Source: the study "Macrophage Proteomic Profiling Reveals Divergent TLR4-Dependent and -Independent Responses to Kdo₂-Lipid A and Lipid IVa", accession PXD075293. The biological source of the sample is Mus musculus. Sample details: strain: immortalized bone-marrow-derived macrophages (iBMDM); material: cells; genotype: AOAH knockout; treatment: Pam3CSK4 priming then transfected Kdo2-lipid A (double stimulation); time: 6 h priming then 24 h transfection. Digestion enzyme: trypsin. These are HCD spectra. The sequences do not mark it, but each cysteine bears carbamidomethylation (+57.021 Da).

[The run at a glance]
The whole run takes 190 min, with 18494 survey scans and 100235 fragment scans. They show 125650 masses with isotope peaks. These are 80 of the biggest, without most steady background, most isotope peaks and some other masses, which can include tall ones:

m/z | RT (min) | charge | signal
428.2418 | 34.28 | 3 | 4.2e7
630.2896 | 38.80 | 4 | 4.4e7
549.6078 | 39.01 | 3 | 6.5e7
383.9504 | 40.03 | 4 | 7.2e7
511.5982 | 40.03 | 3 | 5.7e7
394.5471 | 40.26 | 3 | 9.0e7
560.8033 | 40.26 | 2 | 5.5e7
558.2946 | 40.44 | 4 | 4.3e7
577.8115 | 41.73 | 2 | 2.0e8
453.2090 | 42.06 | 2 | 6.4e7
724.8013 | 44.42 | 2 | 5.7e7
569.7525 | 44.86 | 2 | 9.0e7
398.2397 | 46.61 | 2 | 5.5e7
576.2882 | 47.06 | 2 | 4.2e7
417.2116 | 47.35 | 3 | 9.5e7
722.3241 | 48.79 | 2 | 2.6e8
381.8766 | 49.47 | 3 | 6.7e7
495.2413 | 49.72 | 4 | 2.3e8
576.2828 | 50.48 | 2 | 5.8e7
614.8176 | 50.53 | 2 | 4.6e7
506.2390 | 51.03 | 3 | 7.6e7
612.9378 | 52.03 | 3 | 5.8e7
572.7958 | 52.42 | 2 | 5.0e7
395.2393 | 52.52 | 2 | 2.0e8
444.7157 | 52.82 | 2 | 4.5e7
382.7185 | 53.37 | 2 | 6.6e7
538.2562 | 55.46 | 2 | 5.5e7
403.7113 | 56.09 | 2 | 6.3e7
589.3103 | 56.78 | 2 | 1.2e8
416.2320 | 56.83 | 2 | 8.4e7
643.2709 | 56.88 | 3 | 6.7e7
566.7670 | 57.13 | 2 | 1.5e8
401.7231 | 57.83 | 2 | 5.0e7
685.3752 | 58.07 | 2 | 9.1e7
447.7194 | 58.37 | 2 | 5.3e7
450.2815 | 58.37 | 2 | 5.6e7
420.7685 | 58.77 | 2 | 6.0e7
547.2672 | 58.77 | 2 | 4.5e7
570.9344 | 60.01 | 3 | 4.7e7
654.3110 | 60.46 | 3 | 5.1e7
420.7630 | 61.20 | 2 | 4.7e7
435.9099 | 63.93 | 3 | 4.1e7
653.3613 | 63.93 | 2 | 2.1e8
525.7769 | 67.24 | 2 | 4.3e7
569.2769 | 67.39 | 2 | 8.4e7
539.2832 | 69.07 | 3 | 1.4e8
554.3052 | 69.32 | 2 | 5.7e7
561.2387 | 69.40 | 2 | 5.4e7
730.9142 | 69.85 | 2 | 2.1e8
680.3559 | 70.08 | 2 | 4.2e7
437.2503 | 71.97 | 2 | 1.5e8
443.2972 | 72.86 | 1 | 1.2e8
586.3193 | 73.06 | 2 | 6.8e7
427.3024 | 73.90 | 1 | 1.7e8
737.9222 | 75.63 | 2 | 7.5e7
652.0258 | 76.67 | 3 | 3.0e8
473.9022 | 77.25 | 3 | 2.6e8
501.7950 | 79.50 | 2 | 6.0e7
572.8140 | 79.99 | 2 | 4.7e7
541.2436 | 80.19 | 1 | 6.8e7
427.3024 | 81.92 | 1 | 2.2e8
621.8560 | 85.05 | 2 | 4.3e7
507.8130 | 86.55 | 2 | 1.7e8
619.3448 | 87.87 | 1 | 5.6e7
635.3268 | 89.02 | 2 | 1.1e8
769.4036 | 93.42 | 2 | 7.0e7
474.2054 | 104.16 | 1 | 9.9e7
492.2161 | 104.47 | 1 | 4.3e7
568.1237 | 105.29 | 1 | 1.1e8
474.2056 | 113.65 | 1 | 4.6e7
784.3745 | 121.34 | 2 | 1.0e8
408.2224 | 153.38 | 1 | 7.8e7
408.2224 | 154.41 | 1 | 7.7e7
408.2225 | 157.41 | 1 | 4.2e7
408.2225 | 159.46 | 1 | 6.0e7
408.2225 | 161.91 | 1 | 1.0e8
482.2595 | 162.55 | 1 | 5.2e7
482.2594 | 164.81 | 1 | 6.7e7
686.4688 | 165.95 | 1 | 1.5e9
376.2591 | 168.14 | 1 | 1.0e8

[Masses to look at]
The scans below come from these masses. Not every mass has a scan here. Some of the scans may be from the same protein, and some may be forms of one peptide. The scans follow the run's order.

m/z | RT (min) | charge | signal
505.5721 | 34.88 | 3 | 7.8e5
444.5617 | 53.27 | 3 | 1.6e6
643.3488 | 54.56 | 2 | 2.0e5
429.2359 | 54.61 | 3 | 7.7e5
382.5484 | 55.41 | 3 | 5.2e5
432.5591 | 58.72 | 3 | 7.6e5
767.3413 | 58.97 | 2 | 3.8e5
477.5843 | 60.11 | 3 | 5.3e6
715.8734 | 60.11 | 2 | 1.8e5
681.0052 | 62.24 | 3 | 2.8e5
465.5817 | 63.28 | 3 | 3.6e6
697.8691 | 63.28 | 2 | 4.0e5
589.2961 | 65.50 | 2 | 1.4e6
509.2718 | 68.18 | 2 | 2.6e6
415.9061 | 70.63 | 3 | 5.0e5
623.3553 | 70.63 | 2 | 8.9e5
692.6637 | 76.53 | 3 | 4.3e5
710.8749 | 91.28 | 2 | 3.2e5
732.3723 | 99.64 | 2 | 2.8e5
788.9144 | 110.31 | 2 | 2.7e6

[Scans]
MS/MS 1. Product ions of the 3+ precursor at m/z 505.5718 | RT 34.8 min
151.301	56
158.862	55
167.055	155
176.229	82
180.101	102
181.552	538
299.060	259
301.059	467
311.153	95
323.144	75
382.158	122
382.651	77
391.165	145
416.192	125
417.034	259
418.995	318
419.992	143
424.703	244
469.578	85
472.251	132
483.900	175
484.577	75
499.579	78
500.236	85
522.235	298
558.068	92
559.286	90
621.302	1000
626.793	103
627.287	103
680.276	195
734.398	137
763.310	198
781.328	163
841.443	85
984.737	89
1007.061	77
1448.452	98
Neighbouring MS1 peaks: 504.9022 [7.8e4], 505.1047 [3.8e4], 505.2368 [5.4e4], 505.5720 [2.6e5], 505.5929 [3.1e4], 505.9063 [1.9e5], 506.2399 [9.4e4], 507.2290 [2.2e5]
Best match: NAHGDANTIVCNTK
ID confidence: 90%
Lower-ranked matches: none
From: Galectin-1 (Lgals1, P16045)
Peak assignments: 522.235 -> y4, 621.302 -> y5, 311.153 -> y5++, 734.398 -> y6, 323.144 -> b3, 680.276 -> b7, 781.328 -> b8, 391.165 -> b8++, 763.310 -> b8-H2O, 382.158 -> b8-H2O++, 382.651 -> b8-NH3++

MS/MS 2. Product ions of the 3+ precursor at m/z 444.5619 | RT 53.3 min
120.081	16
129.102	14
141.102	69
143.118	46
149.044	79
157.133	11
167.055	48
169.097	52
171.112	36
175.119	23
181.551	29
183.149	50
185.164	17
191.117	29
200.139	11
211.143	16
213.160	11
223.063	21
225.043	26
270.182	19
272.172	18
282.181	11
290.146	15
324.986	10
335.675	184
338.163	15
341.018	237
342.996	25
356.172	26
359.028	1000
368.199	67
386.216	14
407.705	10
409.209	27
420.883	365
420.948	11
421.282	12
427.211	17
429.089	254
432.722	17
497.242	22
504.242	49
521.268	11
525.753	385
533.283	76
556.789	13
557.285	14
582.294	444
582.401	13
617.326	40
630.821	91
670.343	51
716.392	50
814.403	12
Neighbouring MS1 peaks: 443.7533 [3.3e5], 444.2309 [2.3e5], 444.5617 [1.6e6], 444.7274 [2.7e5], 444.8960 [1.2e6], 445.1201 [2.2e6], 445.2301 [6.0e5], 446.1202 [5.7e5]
Best match: APLGEEFREGAR
ID confidence: 99%
Lower-ranked matches: none
From: Apolipoprotein A-I (APOA1, P15497, Bos taurus), a common contaminant
Peak assignments: 175.119 -> y1, 368.199 -> y6++, 432.722 -> y7++, 497.242 -> y8++, 525.753 -> y9++, 582.294 -> y10++, 630.821 -> y11++, 420.883 -> y11+++, 169.097 -> b2, 282.181 -> b3, 141.102 -> a2, 120.081 -> imm(F)

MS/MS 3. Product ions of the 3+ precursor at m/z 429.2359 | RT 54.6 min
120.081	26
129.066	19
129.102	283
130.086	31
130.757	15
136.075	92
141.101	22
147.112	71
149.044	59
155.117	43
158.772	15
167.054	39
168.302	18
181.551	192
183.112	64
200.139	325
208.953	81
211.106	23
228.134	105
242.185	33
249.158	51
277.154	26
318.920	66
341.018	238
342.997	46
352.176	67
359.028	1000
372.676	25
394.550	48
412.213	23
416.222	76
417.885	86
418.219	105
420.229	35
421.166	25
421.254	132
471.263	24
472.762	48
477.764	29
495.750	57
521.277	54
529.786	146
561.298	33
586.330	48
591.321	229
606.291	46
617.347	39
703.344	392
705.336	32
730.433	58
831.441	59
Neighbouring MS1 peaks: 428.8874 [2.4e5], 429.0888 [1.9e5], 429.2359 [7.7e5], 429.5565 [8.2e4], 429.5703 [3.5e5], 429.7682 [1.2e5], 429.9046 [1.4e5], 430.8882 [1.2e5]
Best match: NLNLKPGECLK
ID confidence: 99%
Lower-ranked matches: none
From: Galectin-1 (Lgals1, P16045)
Peak assignments: 147.112 -> y1, 420.229 -> y3, 606.291 -> y5, 703.344 -> y6, 352.176 -> y6++, 831.441 -> y7, 416.222 -> y7++, 472.762 -> y8++, 529.786 -> y9++, 586.330 -> y10++, 228.134 -> b2, 129.102 -> y1-H2O, 130.086 -> y1-NH3, 242.185 -> y2-H2O, 521.277 -> y9-NH3++, 211.106 -> b2-NH3, 561.298 -> b10-H2O++, 200.139 -> a2

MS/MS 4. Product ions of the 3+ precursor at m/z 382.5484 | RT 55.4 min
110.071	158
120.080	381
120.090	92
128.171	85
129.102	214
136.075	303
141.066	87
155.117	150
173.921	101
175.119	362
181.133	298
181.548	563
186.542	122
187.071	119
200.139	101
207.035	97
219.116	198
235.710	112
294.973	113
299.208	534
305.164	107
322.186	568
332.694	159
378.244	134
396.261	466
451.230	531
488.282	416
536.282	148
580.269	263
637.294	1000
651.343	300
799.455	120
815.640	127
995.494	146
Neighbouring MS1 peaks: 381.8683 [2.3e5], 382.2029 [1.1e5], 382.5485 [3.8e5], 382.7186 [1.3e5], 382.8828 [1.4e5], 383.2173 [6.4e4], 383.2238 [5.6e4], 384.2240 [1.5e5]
Best match: KVAPLGEEFR
ID confidence: 99%
Lower-ranked matches: none
From: Apolipoprotein A-I (APOA1, P15497, Bos taurus), a common contaminant
Peak assignments: 175.119 -> y1, 322.186 -> y2, 451.230 -> y3, 580.269 -> y4, 637.294 -> y5, 299.208 -> b3, 396.261 -> b4, 305.164 -> y2-NH3, 187.071 -> int. GE, 120.080 -> imm(F)

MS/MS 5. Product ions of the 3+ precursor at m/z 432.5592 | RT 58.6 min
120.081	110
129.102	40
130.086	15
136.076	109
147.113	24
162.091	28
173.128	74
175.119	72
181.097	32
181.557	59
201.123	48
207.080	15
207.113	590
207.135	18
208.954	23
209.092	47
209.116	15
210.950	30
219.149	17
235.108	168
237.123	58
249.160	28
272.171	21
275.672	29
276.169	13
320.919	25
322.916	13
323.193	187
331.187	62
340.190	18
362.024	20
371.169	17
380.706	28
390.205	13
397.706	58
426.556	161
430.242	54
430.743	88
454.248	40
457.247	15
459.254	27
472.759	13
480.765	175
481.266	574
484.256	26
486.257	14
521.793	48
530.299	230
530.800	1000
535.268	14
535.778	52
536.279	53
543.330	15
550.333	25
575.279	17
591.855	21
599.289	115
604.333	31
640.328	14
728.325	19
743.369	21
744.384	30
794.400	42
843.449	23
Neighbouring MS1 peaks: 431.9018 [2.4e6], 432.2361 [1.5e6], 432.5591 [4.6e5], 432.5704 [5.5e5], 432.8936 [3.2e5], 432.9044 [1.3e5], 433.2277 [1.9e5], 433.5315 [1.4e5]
Best match: QPYLDEFQKK
ID confidence: 95%
Lower-ranked matches: none
From: Apolipoprotein A-I (APOA1, P15497, Bos taurus), a common contaminant
Peak assignments: 147.113 -> y1, 550.333 -> y4, 275.672 -> y4++, 340.190 -> y5++, 794.400 -> y6, 397.706 -> y6++, 454.248 -> y7++, 535.778 -> y8++, 575.279 -> b9++, 129.102 -> y1-H2O, 130.086 -> y1-NH3, 331.187 -> y5-H2O++, 209.092 -> b2-NH3, 371.169 -> b3-H2O, 484.256 -> b4-H2O, 599.289 -> b5-H2O, 728.325 -> b6-H2O, 426.556 -> p-H2O+++, 120.081 -> imm(F), 136.076 -> imm(Y), 536.279 -> y8++ isotope

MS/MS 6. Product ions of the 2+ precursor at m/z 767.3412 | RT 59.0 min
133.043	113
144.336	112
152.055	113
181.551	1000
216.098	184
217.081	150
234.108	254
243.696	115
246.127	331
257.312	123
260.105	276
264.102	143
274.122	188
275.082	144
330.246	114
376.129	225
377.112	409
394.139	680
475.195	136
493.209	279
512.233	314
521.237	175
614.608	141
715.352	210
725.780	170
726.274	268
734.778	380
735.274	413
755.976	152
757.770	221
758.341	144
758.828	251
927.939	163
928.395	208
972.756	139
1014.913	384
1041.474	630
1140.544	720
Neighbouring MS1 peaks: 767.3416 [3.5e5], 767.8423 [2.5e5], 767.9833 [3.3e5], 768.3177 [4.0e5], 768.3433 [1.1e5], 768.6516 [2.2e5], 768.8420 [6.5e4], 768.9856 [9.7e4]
Best match: FNAHGDANTIVCNT
ID confidence: 90%
Lower-ranked matches: none
From: Galectin-1 (Lgals1, P16045)
Peak assignments: 234.108 -> y2, 394.139 -> y3, 493.209 -> y4, 928.395 -> b9, 1041.474 -> b10, 521.237 -> b10++, 1140.544 -> b11, 216.098 -> y2-H2O, 217.081 -> y2-NH3, 376.129 -> y3-H2O, 377.112 -> y3-NH3, 475.195 -> y4-H2O, 512.233 -> b10-H2O++, 758.341 -> p-H2O++, 758.828 -> p-NH3++, 260.105 -> int. VC, 275.082 -> int. CN, 133.043 -> imm(C(cam))

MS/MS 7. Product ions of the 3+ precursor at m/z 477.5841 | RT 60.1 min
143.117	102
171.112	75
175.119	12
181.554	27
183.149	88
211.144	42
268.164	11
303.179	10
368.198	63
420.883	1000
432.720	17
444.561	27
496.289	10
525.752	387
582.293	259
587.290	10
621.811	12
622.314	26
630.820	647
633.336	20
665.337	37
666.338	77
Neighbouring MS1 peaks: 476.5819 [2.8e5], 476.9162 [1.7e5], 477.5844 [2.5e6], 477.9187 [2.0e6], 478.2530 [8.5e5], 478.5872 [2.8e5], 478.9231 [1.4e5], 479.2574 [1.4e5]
Relative to scan 2, this peptide measures about 99.07 Da heavier. Recurring here: scan 2's y1, y6++, y7++, y9++, y10++, y11++ and y11+++. Shifted by that mass: that scan's b2 to 268.164 (b3 here).
Best match: VAPLGEEFREGAR
ID confidence: 99%
Lower-ranked matches: none
From: Apolipoprotein A-I (APOA1, P15497, Bos taurus), a common contaminant
Peak assignments: 175.119 -> y1, 303.179 -> y3, 368.198 -> y6++, 432.720 -> y7++, 525.752 -> y9++, 582.293 -> y10++, 630.820 -> y11++, 420.883 -> y11+++, 666.338 -> y12++, 444.561 -> y12+++, 171.112 -> b2, 268.164 -> b3, 621.811 -> y11-H2O++, 143.117 -> a2, 183.149 -> int. PL-CO, 211.144 -> int. PL

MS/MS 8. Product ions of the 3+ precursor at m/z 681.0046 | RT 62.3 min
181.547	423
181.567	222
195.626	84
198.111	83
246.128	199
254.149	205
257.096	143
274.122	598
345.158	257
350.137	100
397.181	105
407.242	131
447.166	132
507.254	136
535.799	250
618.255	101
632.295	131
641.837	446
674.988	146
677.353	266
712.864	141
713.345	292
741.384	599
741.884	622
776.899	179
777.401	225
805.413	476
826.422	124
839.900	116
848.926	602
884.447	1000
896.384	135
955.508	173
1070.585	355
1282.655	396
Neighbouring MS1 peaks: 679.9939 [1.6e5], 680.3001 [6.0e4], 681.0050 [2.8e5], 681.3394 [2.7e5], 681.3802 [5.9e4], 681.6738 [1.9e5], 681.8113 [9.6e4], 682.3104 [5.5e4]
Best match: LCASGAGAAPDPAVEEIREK
ID confidence: 90%
Lower-ranked matches: none
From: Cytosolic Fe-S cluster assembly factor NUBP1 (Nubp1, Q9R060)
Peak assignments: 1070.585 -> y9, 535.799 -> y9++, 1282.655 -> y11, 641.837 -> y11++, 677.353 -> y12++, 712.864 -> y13++, 741.384 -> y14++, 776.899 -> y15++, 805.413 -> y16++, 848.926 -> y17++, 884.447 -> y18++, 274.122 -> b2, 345.158 -> b3, 955.508 -> y8-H2O, 246.128 -> a2, 741.884 -> y14++ isotope, 777.401 -> y15++ isotope

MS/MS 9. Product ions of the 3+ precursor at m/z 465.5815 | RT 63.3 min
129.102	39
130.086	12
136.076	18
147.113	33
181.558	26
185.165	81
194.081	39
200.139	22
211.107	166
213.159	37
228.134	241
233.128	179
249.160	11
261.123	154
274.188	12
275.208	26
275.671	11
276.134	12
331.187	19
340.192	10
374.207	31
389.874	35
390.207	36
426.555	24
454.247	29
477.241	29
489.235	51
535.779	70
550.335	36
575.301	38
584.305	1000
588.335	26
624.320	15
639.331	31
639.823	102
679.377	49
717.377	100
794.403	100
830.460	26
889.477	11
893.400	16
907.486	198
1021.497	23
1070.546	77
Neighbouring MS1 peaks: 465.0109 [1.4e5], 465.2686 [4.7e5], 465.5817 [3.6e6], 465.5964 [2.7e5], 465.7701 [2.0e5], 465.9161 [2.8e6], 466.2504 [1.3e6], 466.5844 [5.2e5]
Against scan 5, the neutral mass is about 99.07 Da heavier. Recurring here: scan 5's y1, y4, y4++, y5++, y6, y7++ and y8++.
Best match: VQPYLDEFQKK
ID confidence: 99%
Lower-ranked matches: none
From: Apolipoprotein A-I (APOA1, P15497, Bos taurus), a common contaminant
Peak assignments: 147.113 -> y1, 275.208 -> y2, 550.335 -> y4, 275.671 -> y4++, 679.377 -> y5, 340.192 -> y5++, 794.403 -> y6, 907.486 -> y7, 454.247 -> y7++, 1070.546 -> y8, 535.779 -> y8++, 584.305 -> y9++, 389.874 -> y9+++, 228.134 -> b2, 129.102 -> y1-H2O, 130.086 -> y1-NH3, 331.187 -> y5-H2O++, 889.477 -> y7-H2O, 575.301 -> y9-H2O++, 639.331 -> y10-H2O++, 639.823 -> y10-NH3++, 211.107 -> b2-NH3, 200.139 -> a2, 233.128 -> int. PY-CO, 261.123 -> int. PY, 276.134 -> int. FQ, 374.207 -> int. PYL, 489.235 -> int. PYLD, 136.076 -> imm(Y), 390.207 -> y9+++ isotope

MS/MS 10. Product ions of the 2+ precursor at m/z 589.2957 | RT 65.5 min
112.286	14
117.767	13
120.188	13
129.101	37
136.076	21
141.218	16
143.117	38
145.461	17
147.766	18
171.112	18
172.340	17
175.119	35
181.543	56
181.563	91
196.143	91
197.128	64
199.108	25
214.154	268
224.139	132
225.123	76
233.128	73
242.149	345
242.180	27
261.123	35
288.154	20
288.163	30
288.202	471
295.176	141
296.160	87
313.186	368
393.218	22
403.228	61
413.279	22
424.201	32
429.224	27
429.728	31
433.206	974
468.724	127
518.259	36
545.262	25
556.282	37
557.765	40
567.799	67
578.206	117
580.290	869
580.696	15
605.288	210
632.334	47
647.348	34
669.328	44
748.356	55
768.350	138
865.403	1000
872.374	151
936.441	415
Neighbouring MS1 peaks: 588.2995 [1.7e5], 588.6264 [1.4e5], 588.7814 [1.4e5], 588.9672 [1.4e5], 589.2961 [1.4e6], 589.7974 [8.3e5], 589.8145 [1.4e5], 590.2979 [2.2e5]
Best match: QLAPYSDDLR
ID confidence: 99%
Lower-ranked matches: none
From: Apolipoprotein A-I (APOA1, P15497, Bos taurus), a common contaminant
Peak assignments: 175.119 -> y1, 288.202 -> y2, 403.228 -> y3, 518.259 -> y4, 605.288 -> y5, 768.350 -> y6, 865.403 -> y7, 433.206 -> y7++, 936.441 -> y8, 468.724 -> y8++, 242.149 -> b2, 313.186 -> b3, 424.201 -> y7-H2O++, 224.139 -> b2-H2O, 225.123 -> b2-NH3, 295.176 -> b3-H2O, 296.160 -> b3-NH3, 872.374 -> b8-H2O, 214.154 -> a2, 580.290 -> p-H2O++, 233.128 -> int. PY-CO, 261.123 -> int. PY, 578.206 -> int. PYSDD, 136.076 -> imm(Y)

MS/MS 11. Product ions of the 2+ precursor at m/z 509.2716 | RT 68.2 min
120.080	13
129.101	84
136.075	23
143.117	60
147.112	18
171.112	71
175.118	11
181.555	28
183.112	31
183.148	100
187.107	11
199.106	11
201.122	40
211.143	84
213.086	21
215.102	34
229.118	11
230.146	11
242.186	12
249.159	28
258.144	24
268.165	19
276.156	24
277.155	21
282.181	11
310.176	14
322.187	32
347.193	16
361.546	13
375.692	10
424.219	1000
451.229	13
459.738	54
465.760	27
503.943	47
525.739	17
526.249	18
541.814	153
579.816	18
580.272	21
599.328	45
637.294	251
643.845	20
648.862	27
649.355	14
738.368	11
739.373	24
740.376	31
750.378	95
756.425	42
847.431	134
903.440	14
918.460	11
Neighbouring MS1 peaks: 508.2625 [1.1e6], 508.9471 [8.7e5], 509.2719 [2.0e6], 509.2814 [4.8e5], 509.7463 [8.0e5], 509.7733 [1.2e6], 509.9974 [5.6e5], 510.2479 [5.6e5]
Relative to scan 4, the neutral mass is about 128.09 Da lighter. Recurring here: that scan's y1, y2, y3, y4 and y5. Shifted by that mass: that scan's b3 to 171.112 (b2 here), b4 to 268.165 (b3 here).
Best match: VAPLGEEFR
ID confidence: 99%
Lower-ranked matches: none
From: Apolipoprotein A-I (APOA1, P15497, Bos taurus), a common contaminant
Peak assignments: 175.118 -> y1, 322.187 -> y2, 451.229 -> y3, 580.272 -> y4, 637.294 -> y5, 750.378 -> y6, 375.692 -> y6++, 847.431 -> y7, 424.219 -> y7++, 918.460 -> y8, 459.738 -> y8++, 171.112 -> b2, 268.165 -> b3, 143.117 -> a2, 183.148 -> int. PL-CO, 211.143 -> int. PL, 282.181 -> int. APL, 526.249 -> int. PLGEE, 120.080 -> imm(F)

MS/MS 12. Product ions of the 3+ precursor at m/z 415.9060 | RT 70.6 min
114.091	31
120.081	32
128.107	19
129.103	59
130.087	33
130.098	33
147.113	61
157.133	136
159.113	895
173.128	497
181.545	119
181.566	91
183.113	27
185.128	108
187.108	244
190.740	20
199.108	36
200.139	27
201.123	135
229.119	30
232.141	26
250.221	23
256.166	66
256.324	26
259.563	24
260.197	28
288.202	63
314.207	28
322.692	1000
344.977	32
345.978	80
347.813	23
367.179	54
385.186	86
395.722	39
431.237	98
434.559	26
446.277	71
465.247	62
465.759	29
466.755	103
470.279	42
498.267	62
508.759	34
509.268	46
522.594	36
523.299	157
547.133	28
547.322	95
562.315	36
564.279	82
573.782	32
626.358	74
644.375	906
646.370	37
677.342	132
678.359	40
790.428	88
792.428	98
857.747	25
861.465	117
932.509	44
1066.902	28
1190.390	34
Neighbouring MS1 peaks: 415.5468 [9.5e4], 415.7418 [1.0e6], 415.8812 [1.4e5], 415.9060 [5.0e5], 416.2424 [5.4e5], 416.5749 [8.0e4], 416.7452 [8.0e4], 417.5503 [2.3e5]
Best match: SILAAIDEASKK
ID confidence: 99%
Lower-ranked matches: none
From: Apolipoprotein A-I (APOA1, P15497, Bos taurus), a common contaminant
Peak assignments: 147.113 -> y1, 562.315 -> y5, 677.342 -> y6, 790.428 -> y7, 395.722 -> y7++, 861.465 -> y8, 431.237 -> y8++, 932.509 -> y9, 466.755 -> y9++, 523.299 -> y10++, 201.123 -> b2, 314.207 -> b3, 129.103 -> y1-H2O, 130.087 -> y1-NH3, 183.113 -> b2-H2O, 173.128 -> a2, 256.166 -> int. LAA

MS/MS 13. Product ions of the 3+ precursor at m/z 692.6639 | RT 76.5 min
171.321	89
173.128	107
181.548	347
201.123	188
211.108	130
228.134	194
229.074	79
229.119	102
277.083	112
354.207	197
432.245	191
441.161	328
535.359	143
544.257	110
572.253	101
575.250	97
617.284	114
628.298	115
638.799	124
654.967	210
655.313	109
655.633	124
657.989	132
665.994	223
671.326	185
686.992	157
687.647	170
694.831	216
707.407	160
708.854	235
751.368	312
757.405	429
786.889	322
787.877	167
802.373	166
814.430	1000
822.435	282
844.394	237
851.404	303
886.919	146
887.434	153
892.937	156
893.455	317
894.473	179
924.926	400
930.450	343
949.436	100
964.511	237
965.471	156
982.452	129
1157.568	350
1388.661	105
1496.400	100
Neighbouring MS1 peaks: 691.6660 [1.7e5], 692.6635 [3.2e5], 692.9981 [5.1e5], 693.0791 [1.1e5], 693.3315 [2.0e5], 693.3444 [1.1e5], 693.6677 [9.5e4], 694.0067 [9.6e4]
Best match: LNM(ox)EAINYM(ox)AADGDFKIK
ID confidence: 99%
Lower-ranked matches: none
From: Galectin-1 (Lgals1, P16045)
Peak assignments: 535.359 -> y4, 707.407 -> y6, 354.207 -> y6++, 822.435 -> y7, 964.511 -> y9, 1388.661 -> y12, 694.831 -> y12++, 751.368 -> y13++, 786.889 -> y14++, 851.404 -> y15++, 924.926 -> y16++, 654.967 -> y17+++, 228.134 -> b2, 575.250 -> b5, 802.373 -> b7, 211.108 -> b2-NH3, 671.326 -> p-CH4SO+++, 686.992 -> p-NH3+++
Another precursor seems to contribute: EVDDLGPEVGDIK, charge 2, m/z 693.34; its peaks: 229.119 -> b2, 432.245 -> y4, 572.253 -> b5, 757.405 -> y7, 814.430 -> y8, 1157.568 -> y11

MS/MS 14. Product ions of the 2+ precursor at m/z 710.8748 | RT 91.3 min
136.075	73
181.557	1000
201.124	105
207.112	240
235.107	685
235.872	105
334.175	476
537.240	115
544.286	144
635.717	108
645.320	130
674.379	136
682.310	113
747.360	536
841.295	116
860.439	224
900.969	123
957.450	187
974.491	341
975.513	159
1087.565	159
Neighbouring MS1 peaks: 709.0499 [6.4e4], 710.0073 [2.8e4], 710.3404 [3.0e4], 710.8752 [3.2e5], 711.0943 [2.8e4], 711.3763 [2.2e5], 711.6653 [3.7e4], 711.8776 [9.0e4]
Best match: SFVLNLGKDSNNL
ID confidence: 99%
Lower-ranked matches: none
From: Galectin-1 (Lgals1, P16045)
Peak assignments: 747.360 -> y7, 860.439 -> y8, 974.491 -> y9, 1087.565 -> y10, 544.286 -> y10++, 235.107 -> b2, 334.175 -> b3, 674.379 -> b6, 645.320 -> b12++, 957.450 -> y9-NH3, 207.112 -> a2

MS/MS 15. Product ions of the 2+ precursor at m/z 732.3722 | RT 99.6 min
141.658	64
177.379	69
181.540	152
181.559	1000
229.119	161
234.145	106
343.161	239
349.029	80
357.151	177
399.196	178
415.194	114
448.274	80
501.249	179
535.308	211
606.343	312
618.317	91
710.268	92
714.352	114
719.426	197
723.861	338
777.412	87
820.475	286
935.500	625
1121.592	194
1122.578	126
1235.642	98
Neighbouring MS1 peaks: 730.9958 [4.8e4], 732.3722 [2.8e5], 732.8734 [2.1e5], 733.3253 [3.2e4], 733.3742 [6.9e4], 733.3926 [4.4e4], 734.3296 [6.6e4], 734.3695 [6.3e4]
Best match: LDNWDTLASTLSK
ID confidence: 99%
Lower-ranked matches: none
From: Apolipoprotein A-I (APOA1, P15497, Bos taurus), a common contaminant
Peak assignments: 234.145 -> y2, 448.274 -> y4, 535.308 -> y5, 606.343 -> y6, 719.426 -> y7, 820.475 -> y8, 935.500 -> y9, 1121.592 -> y10, 1235.642 -> y11, 618.317 -> y11++, 229.119 -> b2, 343.161 -> b3, 723.861 -> p-NH3++

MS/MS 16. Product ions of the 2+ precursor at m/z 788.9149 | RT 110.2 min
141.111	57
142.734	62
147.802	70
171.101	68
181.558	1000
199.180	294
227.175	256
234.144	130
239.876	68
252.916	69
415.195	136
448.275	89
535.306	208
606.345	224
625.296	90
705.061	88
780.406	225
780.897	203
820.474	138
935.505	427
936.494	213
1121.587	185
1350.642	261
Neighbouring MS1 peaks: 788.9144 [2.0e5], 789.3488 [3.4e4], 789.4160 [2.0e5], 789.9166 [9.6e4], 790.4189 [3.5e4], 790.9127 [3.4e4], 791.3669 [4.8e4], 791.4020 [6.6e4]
Compared with scan 15, this peptide measures about 113.09 Da heavier. Shared peaks include scan 15's y2, y4, y5, y6, y8, y9 and y10.
Best match: LLDNWDTLASTLSK
ID confidence: 99%
Lower-ranked matches: none
From: Apolipoprotein A-I (APOA1, P15497, Bos taurus), a common contaminant
Peak assignments: 234.144 -> y2, 448.275 -> y4, 535.306 -> y5, 606.345 -> y6, 820.474 -> y8, 935.505 -> y9, 1121.587 -> y10, 1350.642 -> y12, 227.175 -> b2, 625.296 -> b5-NH3, 199.180 -> a2, 780.406 -> p-NH3++

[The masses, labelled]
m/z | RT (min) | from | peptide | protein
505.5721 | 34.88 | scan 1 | NAHGDANTIVCNTK | Lgals1
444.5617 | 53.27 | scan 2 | APLGEEFREGAR | APOA1 of Bos taurus, a contaminant
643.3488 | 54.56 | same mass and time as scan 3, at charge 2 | NLNLKPGECLK | Lgals1
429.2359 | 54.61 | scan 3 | NLNLKPGECLK | Lgals1
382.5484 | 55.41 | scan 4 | KVAPLGEEFR | APOA1 of Bos taurus, a contaminant
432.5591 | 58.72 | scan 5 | QPYLDEFQKK | APOA1 of Bos taurus, a contaminant
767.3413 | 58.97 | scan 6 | FNAHGDANTIVCNT | Lgals1
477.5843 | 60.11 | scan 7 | VAPLGEEFREGAR | APOA1 of Bos taurus, a contaminant
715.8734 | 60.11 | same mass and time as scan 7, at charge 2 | VAPLGEEFREGAR | APOA1 of Bos taurus, a contaminant
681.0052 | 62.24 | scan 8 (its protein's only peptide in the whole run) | LCASGAGAAPDPAVEEIREK | Nubp1 (rests on one peptide)
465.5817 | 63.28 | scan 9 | VQPYLDEFQKK | APOA1 of Bos taurus, a contaminant
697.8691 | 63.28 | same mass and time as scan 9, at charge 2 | VQPYLDEFQKK | APOA1 of Bos taurus, a contaminant
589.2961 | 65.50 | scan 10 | QLAPYSDDLR | APOA1 of Bos taurus, a contaminant
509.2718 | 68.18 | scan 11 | VAPLGEEFR | APOA1 of Bos taurus, a contaminant
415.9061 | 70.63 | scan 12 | SILAAIDEASKK | APOA1 of Bos taurus, a contaminant
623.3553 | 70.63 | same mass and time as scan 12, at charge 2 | SILAAIDEASKK | APOA1 of Bos taurus, a contaminant
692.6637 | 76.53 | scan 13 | LNM(ox)EAINYM(ox)AADGDFKIK | Lgals1
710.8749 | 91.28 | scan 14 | SFVLNLGKDSNNL | Lgals1
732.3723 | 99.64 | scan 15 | LDNWDTLASTLSK | APOA1 of Bos taurus, a contaminant
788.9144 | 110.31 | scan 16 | LLDNWDTLASTLSK | APOA1 of Bos taurus, a contaminant

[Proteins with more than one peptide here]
- Scans 1, 3, 6, 13 and 14: 5 peptides of Galectin-1 (Lgals1, P16045). These scans cover residues 9-19, 30-42, 50-64 and 113-130 of its 135 residues.
- Scans 2, 4, 5, 7, 9, 10, 11, 12, 15 and 16: 10 peptides of Apolipoprotein A-I (APOA1, P15497, Bos taurus), a common contaminant. These scans cover residues 69-82, 120-130, 141-154, 185-194 and 250-261 of its 265 residues.